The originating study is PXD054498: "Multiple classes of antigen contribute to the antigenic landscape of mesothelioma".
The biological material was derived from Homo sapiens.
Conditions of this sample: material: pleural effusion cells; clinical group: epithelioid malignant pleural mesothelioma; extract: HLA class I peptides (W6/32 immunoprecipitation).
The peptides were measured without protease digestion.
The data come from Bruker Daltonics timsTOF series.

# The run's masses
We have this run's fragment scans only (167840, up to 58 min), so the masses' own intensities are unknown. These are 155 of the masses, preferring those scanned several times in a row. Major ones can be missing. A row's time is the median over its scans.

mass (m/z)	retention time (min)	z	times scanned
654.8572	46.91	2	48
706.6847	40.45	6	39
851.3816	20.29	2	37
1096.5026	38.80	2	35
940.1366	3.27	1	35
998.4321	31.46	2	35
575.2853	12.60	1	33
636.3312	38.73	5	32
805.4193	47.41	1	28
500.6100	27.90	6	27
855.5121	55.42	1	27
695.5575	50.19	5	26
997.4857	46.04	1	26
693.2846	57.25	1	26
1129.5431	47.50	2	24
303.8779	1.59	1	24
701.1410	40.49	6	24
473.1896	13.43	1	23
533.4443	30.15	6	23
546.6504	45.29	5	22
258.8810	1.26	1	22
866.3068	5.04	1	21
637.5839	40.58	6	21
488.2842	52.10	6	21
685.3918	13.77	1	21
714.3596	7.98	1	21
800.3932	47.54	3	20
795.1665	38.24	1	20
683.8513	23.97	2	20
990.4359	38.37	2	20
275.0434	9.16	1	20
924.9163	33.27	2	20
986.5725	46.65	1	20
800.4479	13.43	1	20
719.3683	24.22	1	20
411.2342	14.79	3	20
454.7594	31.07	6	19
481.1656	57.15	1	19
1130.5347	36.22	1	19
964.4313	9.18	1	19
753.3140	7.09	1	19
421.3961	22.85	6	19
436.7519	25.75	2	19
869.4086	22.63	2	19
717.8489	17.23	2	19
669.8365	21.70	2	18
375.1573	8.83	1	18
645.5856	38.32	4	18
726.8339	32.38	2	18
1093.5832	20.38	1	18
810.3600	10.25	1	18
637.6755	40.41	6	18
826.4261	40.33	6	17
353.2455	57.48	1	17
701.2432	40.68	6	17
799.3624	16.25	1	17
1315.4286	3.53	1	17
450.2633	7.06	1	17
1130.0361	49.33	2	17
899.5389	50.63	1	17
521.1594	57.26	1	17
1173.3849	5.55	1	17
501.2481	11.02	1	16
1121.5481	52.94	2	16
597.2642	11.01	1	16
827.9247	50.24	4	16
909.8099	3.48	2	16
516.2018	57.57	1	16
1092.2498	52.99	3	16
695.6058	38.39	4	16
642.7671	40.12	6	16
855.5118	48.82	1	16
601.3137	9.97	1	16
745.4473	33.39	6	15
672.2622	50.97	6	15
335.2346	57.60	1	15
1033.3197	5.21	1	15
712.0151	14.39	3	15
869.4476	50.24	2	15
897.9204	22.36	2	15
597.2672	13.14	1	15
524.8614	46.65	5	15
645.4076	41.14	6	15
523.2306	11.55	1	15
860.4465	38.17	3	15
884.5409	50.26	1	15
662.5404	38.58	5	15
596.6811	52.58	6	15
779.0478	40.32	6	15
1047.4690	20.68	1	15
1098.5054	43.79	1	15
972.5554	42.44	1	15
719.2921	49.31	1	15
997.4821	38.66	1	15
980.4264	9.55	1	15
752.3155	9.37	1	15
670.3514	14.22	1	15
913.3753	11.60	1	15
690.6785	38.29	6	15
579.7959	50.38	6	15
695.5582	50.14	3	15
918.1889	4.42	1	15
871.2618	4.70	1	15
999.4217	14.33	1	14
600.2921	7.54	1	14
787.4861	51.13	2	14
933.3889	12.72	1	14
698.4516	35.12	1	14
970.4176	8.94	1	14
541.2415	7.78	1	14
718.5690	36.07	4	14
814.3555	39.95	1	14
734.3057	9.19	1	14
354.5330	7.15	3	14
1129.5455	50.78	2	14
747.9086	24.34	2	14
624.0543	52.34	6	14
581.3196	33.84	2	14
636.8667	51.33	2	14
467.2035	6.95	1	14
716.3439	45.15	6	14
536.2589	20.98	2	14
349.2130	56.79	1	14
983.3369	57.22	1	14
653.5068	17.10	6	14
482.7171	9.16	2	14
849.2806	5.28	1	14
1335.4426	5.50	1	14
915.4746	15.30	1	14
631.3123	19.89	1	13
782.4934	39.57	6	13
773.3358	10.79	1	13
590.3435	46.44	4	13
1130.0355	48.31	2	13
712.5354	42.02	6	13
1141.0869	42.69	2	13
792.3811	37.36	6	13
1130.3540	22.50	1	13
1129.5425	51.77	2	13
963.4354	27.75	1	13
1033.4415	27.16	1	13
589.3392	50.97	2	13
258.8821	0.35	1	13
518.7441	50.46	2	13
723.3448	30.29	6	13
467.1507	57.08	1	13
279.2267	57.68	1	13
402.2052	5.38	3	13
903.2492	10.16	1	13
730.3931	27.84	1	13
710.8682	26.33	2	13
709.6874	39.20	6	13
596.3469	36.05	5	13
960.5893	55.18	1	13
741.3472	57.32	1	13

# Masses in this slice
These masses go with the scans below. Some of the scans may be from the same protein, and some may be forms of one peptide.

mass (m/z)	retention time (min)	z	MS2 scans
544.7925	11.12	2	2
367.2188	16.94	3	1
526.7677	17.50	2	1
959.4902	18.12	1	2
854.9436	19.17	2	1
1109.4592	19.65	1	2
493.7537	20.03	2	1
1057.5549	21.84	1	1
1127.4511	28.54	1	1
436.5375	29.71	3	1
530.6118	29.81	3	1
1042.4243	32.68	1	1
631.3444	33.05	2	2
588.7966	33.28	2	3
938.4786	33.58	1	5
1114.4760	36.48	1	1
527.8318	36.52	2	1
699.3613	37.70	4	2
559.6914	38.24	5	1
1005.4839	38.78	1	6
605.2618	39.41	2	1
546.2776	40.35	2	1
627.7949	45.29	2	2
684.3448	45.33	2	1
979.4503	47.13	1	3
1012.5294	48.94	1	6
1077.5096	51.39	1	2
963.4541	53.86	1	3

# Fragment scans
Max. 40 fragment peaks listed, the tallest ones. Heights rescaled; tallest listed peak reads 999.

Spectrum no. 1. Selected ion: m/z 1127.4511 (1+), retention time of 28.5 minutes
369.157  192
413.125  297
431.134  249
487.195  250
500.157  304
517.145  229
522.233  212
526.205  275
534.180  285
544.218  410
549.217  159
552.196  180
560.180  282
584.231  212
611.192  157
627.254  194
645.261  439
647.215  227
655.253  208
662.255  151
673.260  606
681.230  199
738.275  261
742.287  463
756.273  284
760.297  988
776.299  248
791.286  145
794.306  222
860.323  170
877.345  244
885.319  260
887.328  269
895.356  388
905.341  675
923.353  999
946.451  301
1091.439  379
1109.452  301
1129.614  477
Peak identities:
mz,ion
431.134,EEDG internal
487.195,b4
526.205,b5-18
544.218,b5
584.231,y4
645.261,a6
655.253,b6-18
673.260,b6
738.275,y6-18
742.287,b7-18
756.273,y6
760.297,b7
885.319,y7
895.356,a8
905.341,b8-18
923.353,b8
Possible identities: {"LEEDGESYW": "near certain"}

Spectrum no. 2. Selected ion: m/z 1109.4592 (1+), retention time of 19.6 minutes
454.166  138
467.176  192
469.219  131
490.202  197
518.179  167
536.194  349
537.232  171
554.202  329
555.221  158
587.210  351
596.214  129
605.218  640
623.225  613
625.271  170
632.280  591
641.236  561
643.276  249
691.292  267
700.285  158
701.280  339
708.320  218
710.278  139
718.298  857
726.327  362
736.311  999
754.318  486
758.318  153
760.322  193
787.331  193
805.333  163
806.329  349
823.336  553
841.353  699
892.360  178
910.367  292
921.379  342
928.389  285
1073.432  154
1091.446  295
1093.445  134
Peak identities:
mz,ion
467.176,b4
469.219,y4
536.194,b5-18
554.202,b5
623.225,b6-18
625.271,y6-18
641.236,b6
643.276,y6
726.327,a7
736.311,b7-18
754.318,b7
758.318,y7
823.336,b8-18
841.353,b8
910.367,b9-18
921.379,y8
928.389,b9
1091.446,precursor-18
Possible identities: {"STYDSSLSSY": "near certain"}

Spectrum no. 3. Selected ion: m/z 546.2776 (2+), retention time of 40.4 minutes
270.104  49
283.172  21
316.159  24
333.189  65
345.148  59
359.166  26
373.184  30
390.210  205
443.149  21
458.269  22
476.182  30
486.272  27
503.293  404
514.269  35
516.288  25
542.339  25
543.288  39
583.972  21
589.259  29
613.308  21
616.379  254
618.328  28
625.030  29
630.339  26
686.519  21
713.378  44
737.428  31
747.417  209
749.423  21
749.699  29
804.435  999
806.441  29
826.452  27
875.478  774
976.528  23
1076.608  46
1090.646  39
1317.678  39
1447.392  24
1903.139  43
Peak identities:
mz,ion
270.104,b3-18
316.159,y2-17
333.189,y2
373.184,y3-17
390.210,y3
476.182,b5
486.272,y4-17
503.293,y4
589.259,b6
616.379,y5
747.417,y6
804.435,y7
875.478,y8
976.528,y9
Possible identities: {"DTAGMILGWK": "near certain"}

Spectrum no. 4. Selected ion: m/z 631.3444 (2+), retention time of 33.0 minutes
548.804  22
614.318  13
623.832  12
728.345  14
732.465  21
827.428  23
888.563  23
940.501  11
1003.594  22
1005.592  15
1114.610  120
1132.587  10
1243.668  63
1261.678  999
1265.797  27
Peak identities:
mz,ion
548.804,b9^2+
728.345,b6
732.465,y6
827.428,b7
888.563,y7
940.501,b8
1003.594,y8
1114.610,y9-18
1261.678,precursor
Possible identities: {"EEDRVVVIRF": "near certain"}

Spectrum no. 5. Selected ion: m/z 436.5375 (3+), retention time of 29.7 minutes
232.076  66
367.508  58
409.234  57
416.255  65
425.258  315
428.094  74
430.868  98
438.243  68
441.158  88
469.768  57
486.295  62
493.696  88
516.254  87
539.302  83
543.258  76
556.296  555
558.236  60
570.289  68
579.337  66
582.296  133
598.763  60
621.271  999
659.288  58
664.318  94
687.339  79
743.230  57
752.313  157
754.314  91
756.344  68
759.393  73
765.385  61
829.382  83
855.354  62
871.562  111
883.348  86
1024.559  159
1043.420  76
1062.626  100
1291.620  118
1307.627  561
Peak identities:
mz,ion
425.258,y3
430.868,precursor-17^3+
556.296,y4
621.271,b4
687.339,y5
752.313,b5
855.354,a6
883.348,b6
Possible identities: {"YRWDMMHRL": "very likely"}

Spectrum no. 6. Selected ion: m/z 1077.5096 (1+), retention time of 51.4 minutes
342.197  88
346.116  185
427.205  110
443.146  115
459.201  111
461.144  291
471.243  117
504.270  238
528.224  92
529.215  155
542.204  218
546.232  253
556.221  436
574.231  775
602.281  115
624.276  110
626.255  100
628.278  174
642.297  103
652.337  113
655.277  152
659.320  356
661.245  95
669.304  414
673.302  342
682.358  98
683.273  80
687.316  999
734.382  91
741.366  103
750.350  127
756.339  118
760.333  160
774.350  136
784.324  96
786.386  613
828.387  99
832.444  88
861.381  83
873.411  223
Peak identities:
mz,ion
342.197,DLL internal
346.116,b3
443.146,b4-18
461.144,b4
471.243,EDLL internal
504.270,y4
546.232,a5
556.221,b5-18
574.231,b5
659.320,a6
669.304,b6-18
687.316,b6
786.386,b7
873.411,b8
Possible identities: {"SEEDLLVSW": "near certain"}

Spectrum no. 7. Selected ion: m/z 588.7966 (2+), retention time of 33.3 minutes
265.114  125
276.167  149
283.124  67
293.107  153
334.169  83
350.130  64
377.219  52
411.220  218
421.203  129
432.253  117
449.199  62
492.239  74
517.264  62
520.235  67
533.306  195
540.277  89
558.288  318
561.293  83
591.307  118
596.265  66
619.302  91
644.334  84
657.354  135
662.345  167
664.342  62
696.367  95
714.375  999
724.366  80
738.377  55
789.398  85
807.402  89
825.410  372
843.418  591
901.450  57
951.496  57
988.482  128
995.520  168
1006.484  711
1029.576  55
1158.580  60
Peak identities:
mz,ion
265.114,y2-18
276.167,FK internal
283.124,y2
293.107,YE internal
334.169,b3
350.130,YEG internal
377.219,FKT internal
411.220,y3
432.253,GVFK internal
449.199,YEGV internal
492.239,a5
520.235,b5
540.277,y4-18
558.288,y4
591.307,a6
619.302,b6
657.354,y5
696.367,y6-18
714.375,y6
825.410,y7-18
843.418,y7
995.520,b9
1006.484,y8
Possible identities: {"GIYEGVFKTY": "near certain"}

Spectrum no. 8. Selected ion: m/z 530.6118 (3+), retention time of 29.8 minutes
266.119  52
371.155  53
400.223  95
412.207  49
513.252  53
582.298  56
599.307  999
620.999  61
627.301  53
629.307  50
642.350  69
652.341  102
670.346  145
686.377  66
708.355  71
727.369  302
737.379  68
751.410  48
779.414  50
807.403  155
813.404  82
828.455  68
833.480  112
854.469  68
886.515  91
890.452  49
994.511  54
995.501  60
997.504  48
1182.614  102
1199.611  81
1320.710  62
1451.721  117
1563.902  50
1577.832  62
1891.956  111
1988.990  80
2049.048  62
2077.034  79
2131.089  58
Peak identities: none
Possible identities: none found

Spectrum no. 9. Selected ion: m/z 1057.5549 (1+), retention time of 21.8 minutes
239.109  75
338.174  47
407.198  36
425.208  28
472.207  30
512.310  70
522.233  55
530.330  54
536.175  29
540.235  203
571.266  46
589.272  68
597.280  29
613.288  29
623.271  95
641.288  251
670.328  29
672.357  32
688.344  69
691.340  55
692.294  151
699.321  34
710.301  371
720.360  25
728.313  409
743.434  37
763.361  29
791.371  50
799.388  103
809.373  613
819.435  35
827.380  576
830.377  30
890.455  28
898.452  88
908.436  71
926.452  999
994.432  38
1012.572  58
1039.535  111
Peak identities:
mz,ion
239.109,b2
338.174,b3
425.208,b4
522.233,b5-18
540.235,b5
613.288,a6
623.271,b6-18
641.288,b6
710.301,b7-18
720.360,y7
728.313,b7
799.388,a8
809.373,b8-18
819.435,y8
827.380,b8
898.452,a9
908.436,b9-18
926.452,b9
1039.535,precursor-18
Possible identities: {"THVSDTSVVL": "near certain"}

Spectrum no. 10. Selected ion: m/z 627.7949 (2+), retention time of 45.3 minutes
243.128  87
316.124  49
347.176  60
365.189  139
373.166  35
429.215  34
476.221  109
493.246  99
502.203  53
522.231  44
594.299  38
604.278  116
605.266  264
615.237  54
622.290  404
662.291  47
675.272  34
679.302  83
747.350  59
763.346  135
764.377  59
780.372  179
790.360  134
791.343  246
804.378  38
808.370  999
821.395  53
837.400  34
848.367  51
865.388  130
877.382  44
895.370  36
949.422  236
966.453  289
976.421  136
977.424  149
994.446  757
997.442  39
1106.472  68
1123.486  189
Peak identities:
mz,ion
243.128,y2-18
316.124,EW internal
347.176,b3-18
365.189,b3
373.166,WW internal
429.215,y3-18
476.221,b4-17
493.246,b4
502.203,EWW internal
594.299,a5
604.278,b5-18
605.266,b5-17
622.290,b5
780.372,a6
790.360,b6-18
791.343,b6-17
808.370,b6
966.453,a7
977.424,b7-17
994.446,b7
1106.472,b8-17
1123.486,b8
Possible identities: {"QHVQEWWEL": "near certain"}

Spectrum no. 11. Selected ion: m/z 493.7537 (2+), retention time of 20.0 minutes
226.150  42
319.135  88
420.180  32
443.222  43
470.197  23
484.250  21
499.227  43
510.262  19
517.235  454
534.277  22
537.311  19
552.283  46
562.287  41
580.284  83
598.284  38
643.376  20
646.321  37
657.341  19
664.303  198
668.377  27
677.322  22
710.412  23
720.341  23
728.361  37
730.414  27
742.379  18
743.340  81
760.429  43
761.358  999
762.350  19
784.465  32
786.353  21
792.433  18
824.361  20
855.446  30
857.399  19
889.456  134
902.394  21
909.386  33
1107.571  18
Peak identities:
mz,ion
226.150,b2
319.135,y2
420.180,y3
443.222,PFPT internal
499.227,y4-18
517.235,y4
580.284,PFPTH internal
646.321,y5-18
664.303,y5
668.377,b6
743.340,y6-18
761.358,y6
762.350,y6 isotope
889.456,y7
Possible identities: {"PKPFPTHY": "near certain"}

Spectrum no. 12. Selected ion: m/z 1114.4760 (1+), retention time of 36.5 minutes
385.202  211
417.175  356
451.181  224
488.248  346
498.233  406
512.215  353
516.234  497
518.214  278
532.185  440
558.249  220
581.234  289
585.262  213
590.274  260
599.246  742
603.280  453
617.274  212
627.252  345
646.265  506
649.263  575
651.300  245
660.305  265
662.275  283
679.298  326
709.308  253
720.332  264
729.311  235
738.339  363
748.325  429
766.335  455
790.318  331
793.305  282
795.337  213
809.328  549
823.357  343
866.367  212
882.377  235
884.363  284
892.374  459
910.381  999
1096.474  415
Peak identities:
mz,ion
385.202,VGEV internal
417.175,b4
488.248,a5
498.233,b5-18
512.215,y4
516.234,b5
581.234,y5-18
585.262,b6-18
599.246,y5
603.280,b6
738.339,a7
748.325,b7-18
766.335,b7
809.328,y7-18
823.357,b8
866.367,y8-18
884.363,y8
892.374,b9-18
910.381,b9
1096.474,precursor-18
Possible identities: {"MVGEVSYGSW": "near certain"}

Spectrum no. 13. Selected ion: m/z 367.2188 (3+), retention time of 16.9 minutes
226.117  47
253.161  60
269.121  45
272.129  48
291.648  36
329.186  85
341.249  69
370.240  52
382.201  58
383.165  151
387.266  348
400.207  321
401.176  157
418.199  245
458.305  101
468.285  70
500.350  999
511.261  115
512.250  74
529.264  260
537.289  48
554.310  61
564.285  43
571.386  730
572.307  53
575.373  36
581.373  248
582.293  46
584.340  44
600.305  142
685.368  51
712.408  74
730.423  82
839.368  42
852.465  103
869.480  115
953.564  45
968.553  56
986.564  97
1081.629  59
Peak identities:
mz,ion
269.121,b2-17
272.129,RD internal
291.648,b5-18^2+
370.240,y3-17
383.165,b3-18
387.266,y3
401.176,b3
500.350,y4
511.261,b4-18
512.250,b4-17
529.264,b4
571.386,y5
572.307,a5
582.293,b5-18
600.305,b5
852.465,b7-17
869.480,b7
953.564,y8-17
968.553,b8
Possible identities: {"ERDKALRVL": "near certain"}

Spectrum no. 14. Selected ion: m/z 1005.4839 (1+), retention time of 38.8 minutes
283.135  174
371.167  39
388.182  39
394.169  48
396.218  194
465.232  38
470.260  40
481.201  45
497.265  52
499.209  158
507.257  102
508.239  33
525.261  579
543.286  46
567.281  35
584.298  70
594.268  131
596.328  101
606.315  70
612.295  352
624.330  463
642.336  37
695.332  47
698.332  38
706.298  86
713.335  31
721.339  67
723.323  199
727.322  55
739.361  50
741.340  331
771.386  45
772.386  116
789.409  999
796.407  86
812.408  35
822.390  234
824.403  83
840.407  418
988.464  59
Peak identities:
mz,ion
283.135,PGQ internal
396.218,PGQI internal
470.260,QIEV internal
481.201,b5-18
499.209,b5
525.261,PGQIE internal
584.298,a6
612.295,b6
624.330,PGQIEV internal
713.335,a7
723.323,b7-18
741.340,b7
772.386,y7-17
789.409,y7
812.408,a8
822.390,b8-18
840.407,b8
988.464,precursor-17
Possible identities: {"DTPGQIEVF": "near certain"}

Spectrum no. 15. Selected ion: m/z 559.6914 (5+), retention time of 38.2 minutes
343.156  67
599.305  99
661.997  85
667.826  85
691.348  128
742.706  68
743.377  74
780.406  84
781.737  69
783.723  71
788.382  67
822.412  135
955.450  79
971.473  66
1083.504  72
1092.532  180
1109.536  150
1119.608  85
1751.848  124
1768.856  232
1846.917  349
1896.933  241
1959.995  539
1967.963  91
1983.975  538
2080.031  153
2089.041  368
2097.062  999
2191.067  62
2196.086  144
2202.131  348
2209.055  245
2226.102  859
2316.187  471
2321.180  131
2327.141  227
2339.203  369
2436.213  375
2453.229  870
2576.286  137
Peak identities:
mz,ion
343.156,DLN internal
661.997,y17^3+
667.826,y12^2+
742.706,y19^3+
780.406,y20^3+
1109.536,y10
1768.856,y15
1896.933,y16
1983.975,y17
2080.031,y18-17
2097.062,y18
2226.102,y19
2321.180,y20-18
2339.203,y20
2436.213,y21-17
2453.229,y21
Possible identities: {"LDLNLELSKFRMPQPSSGRESPRH": "very likely"}

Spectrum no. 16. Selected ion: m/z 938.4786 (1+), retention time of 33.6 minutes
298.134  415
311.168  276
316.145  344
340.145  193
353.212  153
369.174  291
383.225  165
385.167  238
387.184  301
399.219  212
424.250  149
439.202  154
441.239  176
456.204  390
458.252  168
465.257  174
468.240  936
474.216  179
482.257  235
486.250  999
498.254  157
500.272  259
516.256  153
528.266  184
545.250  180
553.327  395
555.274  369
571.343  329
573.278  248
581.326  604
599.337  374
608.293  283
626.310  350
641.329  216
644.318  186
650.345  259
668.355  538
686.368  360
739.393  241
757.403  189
Peak identities:
mz,ion
298.134,IDS-18 internal
316.145,IDS internal
340.145,y3
399.219,b4
458.252,a5
468.240,b5-18
486.250,b5
571.343,a6
581.326,b6-18
599.337,b6
668.355,b7-18
686.368,b7
739.393,b8-18
757.403,b8
Possible identities: {"AVIDSLSAY": "near certain"}

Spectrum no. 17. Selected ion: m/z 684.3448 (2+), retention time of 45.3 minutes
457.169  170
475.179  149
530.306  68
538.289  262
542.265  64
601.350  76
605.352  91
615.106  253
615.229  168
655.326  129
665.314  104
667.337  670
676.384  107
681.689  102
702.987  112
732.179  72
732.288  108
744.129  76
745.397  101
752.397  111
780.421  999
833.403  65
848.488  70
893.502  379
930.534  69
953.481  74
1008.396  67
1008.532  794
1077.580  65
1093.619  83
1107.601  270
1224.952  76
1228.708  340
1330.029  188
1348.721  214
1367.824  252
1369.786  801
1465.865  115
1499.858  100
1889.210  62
Peak identities:
mz,ion
457.169,b4-18
475.179,b4
538.289,y4
667.337,y5
780.421,y6
893.502,y7
1008.532,y8
1107.601,y9
Possible identities: {"EMVDIIETVYR": "near certain"}

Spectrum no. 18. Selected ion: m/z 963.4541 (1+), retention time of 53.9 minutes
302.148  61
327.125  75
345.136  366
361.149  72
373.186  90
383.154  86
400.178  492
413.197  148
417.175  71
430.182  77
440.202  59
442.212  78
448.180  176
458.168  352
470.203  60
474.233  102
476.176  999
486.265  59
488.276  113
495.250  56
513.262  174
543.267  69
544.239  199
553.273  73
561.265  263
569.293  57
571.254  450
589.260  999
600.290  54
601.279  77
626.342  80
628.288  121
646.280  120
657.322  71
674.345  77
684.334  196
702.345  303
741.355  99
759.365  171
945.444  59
Relative to scan 3, the neutral mass is about 128.09 Da lighter. Shared peaks include scan 3's b5 and b6. Shifted by that mass: that scan's y5 to 488.276 (y4 here).
Peak identities:
mz,ion
302.148,GMI internal
327.125,b4-18
345.136,b4
361.149,TAGM internal
373.186,AGMI internal
448.180,a5
458.168,b5-18
476.176,b5
488.276,y4
561.265,a6
571.254,b6-18
589.260,b6
674.345,a7
684.334,b7-18
702.345,b7
741.355,b8-18
759.365,b8
945.444,precursor-18
Possible identities: {"DTAGMILGW": "near certain"}

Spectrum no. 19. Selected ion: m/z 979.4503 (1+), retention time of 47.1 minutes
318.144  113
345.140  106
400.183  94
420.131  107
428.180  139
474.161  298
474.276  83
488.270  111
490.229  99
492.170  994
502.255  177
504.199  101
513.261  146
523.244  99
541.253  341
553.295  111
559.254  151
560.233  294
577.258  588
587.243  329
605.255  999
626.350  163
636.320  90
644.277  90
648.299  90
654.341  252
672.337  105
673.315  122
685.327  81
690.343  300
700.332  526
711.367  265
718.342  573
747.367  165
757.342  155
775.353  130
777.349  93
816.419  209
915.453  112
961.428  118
Compared with scan 18, the neutral mass is about 16.00 Da heavier. Recurring here: scan 18's b4 and y4. Moved by the same mass: that scan's b5 to 492.170, b6 to 605.255, b7 to 718.342, b8 to 775.353.
Peak identities:
mz,ion
318.144,GM[+15.9949]I internal
345.140,b4
428.180,b5-64
474.161,b5-18
488.270,y4
492.170,b5
541.253,b6-64
577.258,a6
587.243,b6-18
605.255,b6
654.341,b7-64
690.343,a7
700.332,b7-18
711.367,b8-64
718.342,b7
747.367,a8
757.342,b8-18
775.353,b8
915.453,precursor-64
961.428,precursor-18
Possible identities: {"DTAGM[+15.9949]ILGW": "very likely", "TM[+15.9949]NELLGW": "long shot"}
More than one sequence is compatible with the scan.

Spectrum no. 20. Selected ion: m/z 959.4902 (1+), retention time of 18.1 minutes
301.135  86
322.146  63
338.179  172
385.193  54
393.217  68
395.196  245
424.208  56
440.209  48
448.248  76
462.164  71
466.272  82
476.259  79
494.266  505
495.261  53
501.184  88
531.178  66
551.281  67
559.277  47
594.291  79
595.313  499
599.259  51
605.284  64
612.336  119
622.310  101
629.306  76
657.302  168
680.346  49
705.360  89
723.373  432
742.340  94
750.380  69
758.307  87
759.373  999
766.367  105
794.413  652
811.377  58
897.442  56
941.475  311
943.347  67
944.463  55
Peak identities:
mz,ion
338.179,b3
393.217,VHGV internal
395.196,b4
466.272,a5
476.259,b5-18
494.266,b5
495.261,b5 isotope
595.313,b6
605.284,y6-17
622.310,y6
705.360,b7-18
723.373,b7
742.340,y7-17
759.373,y7
794.413,b8
941.475,precursor-18
Possible identities: {"TVHGVTQAF": "near certain"}

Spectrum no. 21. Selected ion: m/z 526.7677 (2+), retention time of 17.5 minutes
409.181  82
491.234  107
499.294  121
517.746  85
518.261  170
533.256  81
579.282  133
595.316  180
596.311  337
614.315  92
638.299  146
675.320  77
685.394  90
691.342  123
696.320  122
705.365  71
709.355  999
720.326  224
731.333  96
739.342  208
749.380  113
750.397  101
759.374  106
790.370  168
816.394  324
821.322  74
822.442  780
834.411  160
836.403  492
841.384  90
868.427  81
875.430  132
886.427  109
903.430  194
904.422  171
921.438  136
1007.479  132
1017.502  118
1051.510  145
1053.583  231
Peak identities:
mz,ion
491.234,NRYG internal
518.261,precursor-17^2+
595.316,y5
596.311,b5-18
614.315,b5
691.342,y6-18
709.355,y6
759.374,b6-18
816.394,b7-18
822.442,y7
834.411,b7
903.430,b8-18
904.422,b8-17
921.438,b8
Possible identities: {"ETINRYGSL": "near certain"}

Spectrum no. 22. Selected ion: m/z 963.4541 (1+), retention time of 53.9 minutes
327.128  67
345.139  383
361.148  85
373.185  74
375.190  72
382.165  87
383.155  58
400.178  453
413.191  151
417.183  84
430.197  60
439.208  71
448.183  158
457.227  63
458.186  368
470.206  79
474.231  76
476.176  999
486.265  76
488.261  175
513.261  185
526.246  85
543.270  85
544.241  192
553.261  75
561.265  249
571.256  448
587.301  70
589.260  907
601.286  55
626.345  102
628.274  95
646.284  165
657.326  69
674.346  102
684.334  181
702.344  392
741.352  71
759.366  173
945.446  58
The same precursor as scan 18 and at about the same time. The peaks in common include scan 18's b4, b5, b6, b7 and b8.
Peak identities:
mz,ion
327.128,b4-18
345.139,b4
361.148,TAGM internal
373.185,AGMI internal
448.183,a5
476.176,b5
561.265,a6
571.256,b6-18
589.260,b6
674.346,a7
684.334,b7-18
702.344,b7
741.352,b8-18
759.366,b8
945.446,precursor-18
Possible identities: {"DTAGMILGW": "near certain"}

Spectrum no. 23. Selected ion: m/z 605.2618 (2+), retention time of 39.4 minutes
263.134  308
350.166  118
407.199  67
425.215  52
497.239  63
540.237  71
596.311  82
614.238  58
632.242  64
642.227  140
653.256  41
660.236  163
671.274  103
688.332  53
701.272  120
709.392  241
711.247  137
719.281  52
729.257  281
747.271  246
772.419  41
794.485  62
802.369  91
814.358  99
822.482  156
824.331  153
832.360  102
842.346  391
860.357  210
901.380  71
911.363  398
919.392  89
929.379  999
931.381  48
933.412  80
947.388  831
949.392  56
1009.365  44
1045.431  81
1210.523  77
Peak identities:
mz,ion
263.134,y2
350.166,y3
425.215,HSIS internal
632.242,a5
642.227,b5-18
660.236,b5
719.281,a6
729.257,b6-18
747.271,b6
802.369,y7
832.360,a7
842.346,b7-18
860.357,b7
919.392,a8
929.379,b8-18
933.412,y8
947.388,b8
Possible identities: {"EFMDHSISPF": "near certain"}

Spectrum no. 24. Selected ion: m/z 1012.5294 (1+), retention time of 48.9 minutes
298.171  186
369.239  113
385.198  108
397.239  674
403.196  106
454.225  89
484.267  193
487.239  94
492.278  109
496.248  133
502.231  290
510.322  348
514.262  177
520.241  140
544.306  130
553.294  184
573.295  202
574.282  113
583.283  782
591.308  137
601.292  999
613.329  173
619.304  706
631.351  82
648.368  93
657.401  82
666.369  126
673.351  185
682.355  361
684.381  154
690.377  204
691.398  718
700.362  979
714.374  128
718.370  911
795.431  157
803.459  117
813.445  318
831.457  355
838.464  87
Peak identities:
mz,ion
298.171,PTV internal
397.239,PTVV internal
502.231,b5-18
510.322,PTVVI internal
520.241,b5
591.308,a6
601.292,b6-18
619.304,b6
690.377,a7
691.398,y6
700.362,b7-18
718.370,b7
803.459,a8
813.445,b8-18
831.457,b8
838.464,y7
Possible identities: {"SSFPTVVIY": "near certain"}

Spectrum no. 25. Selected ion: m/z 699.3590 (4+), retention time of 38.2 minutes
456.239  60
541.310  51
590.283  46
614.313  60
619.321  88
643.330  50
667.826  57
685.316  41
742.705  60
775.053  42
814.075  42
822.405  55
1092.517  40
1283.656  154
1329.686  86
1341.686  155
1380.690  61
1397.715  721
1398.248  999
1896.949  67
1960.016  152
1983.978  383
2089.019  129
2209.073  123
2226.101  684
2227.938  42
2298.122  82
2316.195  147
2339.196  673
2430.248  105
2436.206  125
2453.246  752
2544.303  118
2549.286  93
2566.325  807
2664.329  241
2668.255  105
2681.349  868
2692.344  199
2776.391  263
Same neutral mass as scan 15, at another charge and at about the same time. Shared peaks include that scan's y12^2+, y16, y17, y19, y19^3+, y20 and y21.
Peak identities:
mz,ion
456.239,b4
590.283,y15^3+
667.826,y12^2+
742.705,y19^3+
1092.517,y10-17
1283.656,y22^2+
1397.715,precursor^2+
1896.949,y16
1983.978,y17
2209.073,y19-17
2226.101,y19
2339.196,y20
2436.206,y21-17
2453.246,y21
2549.286,y22-17
2566.325,y22
2664.329,y23-17
2681.349,y23
Possible identities: {"LDLNLELSKFRMPQPSSGRESPRH": "very likely"}

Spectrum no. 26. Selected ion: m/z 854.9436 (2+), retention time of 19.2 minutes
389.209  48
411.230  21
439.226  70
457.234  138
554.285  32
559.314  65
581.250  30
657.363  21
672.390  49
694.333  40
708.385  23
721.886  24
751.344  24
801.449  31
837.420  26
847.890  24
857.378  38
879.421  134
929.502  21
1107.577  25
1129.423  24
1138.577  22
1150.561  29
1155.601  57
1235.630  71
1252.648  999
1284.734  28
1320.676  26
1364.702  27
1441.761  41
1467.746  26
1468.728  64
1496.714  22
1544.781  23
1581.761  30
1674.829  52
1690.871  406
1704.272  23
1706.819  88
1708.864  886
Peak identities:
mz,ion
389.209,y3
439.226,b4-18
457.234,b4
554.285,b5
559.314,y5
581.250,PPEQE internal
672.390,y6
694.333,PPEQEL internal
801.449,y7
929.502,y8
1138.577,y10-17
1150.561,b10
1155.601,y10
1235.630,y11-17
1252.648,y11
1320.676,b12
1467.746,y13
1544.781,b14-18
1708.864,precursor
Possible identities: {"QISQPPEQELGINKQ": "near certain"}

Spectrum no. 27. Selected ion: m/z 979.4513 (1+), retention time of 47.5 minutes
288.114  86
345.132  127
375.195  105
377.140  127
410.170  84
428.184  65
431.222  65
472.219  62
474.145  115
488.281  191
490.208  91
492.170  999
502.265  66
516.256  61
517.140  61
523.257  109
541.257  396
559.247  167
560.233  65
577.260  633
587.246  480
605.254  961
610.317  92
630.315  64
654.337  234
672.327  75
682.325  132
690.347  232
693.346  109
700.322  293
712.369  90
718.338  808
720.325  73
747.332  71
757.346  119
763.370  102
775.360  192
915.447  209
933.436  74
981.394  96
Same precursor as scan 19 and at about the same time. Shared peaks include scan 19's b4, b5, b6, b7, b8 and y4.
Peak identities:
mz,ion
288.114,b3
345.132,b4
375.195,y3
377.140,TAGM[+15.9949] internal
431.222,GM[+15.9949]IL internal
488.281,y4
492.170,b5
541.257,b6-64
577.260,a6
587.246,b6-18
605.254,b6
654.337,b7-64
690.347,a7
700.322,b7-18
718.338,b7
757.346,b8-18
763.370,y7
775.360,b8
915.447,precursor-64
Possible identities: {"DTAGM[+15.9949]ILGW": "near certain"}

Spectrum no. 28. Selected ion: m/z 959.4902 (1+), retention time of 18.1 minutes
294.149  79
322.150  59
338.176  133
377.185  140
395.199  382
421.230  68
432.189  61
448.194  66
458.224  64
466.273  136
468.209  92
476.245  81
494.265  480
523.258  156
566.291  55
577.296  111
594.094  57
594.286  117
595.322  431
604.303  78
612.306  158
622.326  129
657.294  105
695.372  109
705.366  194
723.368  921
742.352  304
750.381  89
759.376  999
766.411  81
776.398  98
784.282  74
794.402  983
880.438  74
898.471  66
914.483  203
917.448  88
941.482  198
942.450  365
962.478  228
Same precursor as scan 20 and at about the same time. Shared peaks include that scan's b3, b4, b5, b6, b7, b8 and y7.
Peak identities:
mz,ion
294.149,VHG internal
338.176,b3
377.185,b4-18
395.199,b4
466.273,a5
476.245,b5-18
494.265,b5
577.296,b6-18
595.322,b6
604.303,y6-18
622.326,y6
695.372,a7
705.366,b7-18
723.368,b7
742.352,y7-17
759.376,y7
766.411,a8
776.398,b8-18
794.402,b8
941.482,precursor-18
942.450,precursor-17
Possible identities: {"TVHGVTQAF": "near certain"}

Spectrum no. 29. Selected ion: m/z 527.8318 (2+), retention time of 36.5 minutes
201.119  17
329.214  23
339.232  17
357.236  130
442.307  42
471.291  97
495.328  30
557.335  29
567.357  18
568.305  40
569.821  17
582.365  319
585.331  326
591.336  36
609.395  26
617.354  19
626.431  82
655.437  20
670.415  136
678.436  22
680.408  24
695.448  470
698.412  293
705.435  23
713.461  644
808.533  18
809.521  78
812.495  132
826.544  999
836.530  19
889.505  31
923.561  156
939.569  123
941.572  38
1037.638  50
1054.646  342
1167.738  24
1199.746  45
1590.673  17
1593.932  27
Peak identities:
mz,ion
201.119,a2
339.232,y3-18
557.335,a5
568.305,b5-17
585.331,b5
626.431,y5
670.415,a6
680.408,b6-18
695.448,y6-18
698.412,b6
713.461,y6
808.533,y7-18
809.521,y7-17
826.544,y7
923.561,b8
1054.646,precursor
Possible identities: {"DIISRIPKI": "near certain"}

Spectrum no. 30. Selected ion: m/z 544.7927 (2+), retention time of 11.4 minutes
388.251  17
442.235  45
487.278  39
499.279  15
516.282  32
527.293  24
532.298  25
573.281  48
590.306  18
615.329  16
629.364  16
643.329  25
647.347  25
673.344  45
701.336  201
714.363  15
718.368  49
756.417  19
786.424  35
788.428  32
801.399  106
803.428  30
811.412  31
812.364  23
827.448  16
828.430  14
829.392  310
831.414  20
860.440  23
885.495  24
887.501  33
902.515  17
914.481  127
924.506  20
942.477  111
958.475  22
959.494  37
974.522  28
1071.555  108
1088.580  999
Peak identities:
mz,ion
388.251,y3
442.235,b4
487.278,y8^2+
499.279,y4-17
573.281,b5
647.347,y5
673.344,a6
701.336,b6
786.424,y6-17
801.399,a7
812.364,b7-17
829.392,b7
885.495,y7-17
902.515,y7
914.481,a8
942.477,b8
1088.580,precursor
Possible identities: {"DAVRMQQLK": "near certain"}

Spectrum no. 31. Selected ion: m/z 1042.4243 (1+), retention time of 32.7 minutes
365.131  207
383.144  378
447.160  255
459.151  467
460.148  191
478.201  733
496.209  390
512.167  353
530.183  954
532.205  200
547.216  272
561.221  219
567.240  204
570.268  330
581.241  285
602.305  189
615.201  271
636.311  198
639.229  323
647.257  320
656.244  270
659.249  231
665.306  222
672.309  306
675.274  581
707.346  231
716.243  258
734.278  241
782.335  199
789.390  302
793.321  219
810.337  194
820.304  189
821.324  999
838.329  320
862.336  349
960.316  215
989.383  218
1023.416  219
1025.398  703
Peak identities:
mz,ion
459.151,b4-17
460.148,b4-17 isotope
478.201,y3-18
496.209,y3
530.183,b5-17
547.216,b5
567.240,y4
675.274,b6
810.337,a7
820.304,b7-18
821.324,b7-17
838.329,b7
1025.398,precursor-17
Possible identities: {"QESMAQYW": "near certain"}

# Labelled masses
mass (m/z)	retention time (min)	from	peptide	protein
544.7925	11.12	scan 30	DAVRMQQLK	REX1BD
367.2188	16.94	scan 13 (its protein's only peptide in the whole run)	ERDKALRVL	TRMT2A (rests on one peptide)
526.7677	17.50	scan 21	ETINRYGSL	ARFGEF1
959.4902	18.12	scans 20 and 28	TVHGVTQAF	REX1BD
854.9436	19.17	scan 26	QISQPPEQELGINKQ	ARFGEF1
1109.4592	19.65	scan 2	STYDSSLSSY	ATXN2
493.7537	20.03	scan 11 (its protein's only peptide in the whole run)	PKPFPTHY	PARG (rests on one peptide)
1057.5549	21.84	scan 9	THVSDTSVVL	KRT5 (or a close relative), a contaminant
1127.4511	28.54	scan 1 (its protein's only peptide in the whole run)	LEEDGESYW	EMB (rests on one peptide)
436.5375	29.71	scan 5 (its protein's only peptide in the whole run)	YRWDMMHRL	BEX1 (rests on one peptide)
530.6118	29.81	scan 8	not assigned	-
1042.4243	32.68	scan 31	QESMAQYW	GPN1
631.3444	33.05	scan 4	EEDRVVVIRF	TXNL4A
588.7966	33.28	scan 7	GIYEGVFKTY	ATXN2
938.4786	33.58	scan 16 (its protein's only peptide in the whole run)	AVIDSLSAY	SEC24A (rests on one peptide)
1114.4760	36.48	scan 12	MVGEVSYGSW	SULT1A1
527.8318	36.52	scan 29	DIISRIPKI	LIG1
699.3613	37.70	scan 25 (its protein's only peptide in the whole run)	LDLNLELSKFRMPQPSSGRESPRH	NDUFV3 (rests on one peptide)
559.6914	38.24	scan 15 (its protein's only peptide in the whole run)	LDLNLELSKFRMPQPSSGRESPRH	NDUFV3 (rests on one peptide)
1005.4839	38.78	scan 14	DTPGQIEVF	GPN1
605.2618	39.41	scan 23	EFMDHSISPF	SULT1A1 (or a close relative)
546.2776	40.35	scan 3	DTAGMILGWK	PARL
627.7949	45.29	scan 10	QHVQEWWEL	SULT1A1 (or a close relative)
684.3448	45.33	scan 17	EMVDIIETVYR	TXNL4A
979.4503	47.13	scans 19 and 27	DTAGM[+15.9949]ILGW	PARL
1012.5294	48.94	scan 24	SSFPTVVIY	GPN1
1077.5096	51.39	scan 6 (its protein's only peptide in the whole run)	SEEDLLVSW	TJAP1 (rests on one peptide)
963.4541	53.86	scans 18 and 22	DTAGMILGW	PARL

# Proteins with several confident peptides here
- Scans 2 and 7: 2 peptides of Ataxin-2 (ATXN2, Q99700). These scans cover residues 288-297 and 413-422 of its 1313 residues.
- Scans 3, 18, 19, 22 and 27: 2 peptides of Presenilin-associated rhomboid-like protein, mitochondrial (PARL, Q9H300). These scans cover residues 319-328 of its 379 residues.
- Scans 4 and 17: 2 peptides of Thioredoxin-like protein 4A (TXNL4A, P83876). These scans cover residues 21-30 and 111-121 of its 142 residues.
- Scans 10, 12 and 23: 3 peptides of Sulfotransferase 1A1 (SULT1A1, P50225). These scans cover residues 163-172, 174-182 and 246-255 of its 295 residues. 2 of the peptides could also come from a close relative.
- Scans 14, 24 and 31: 3 peptides of GPN-loop GTPase 1 (GPN1, Q9HCN4). These scans cover residues 122-130, 145-153 and 362-369 of its 374 residues.
- Scans 20, 28 and 30: 2 peptides of Required for excision 1-B domain-containing protein (REX1BD, Q96EN9). These scans cover residues 103-111 and 168-176 of its 201 residues.
- Scans 21 and 26: 2 peptides of Brefeldin A-inhibited guanine nucleotide-exchange protein 1 (ARFGEF1, Q9Y6D6). These scans cover residues 657-665 and 1835-1849 of its 1849 residues.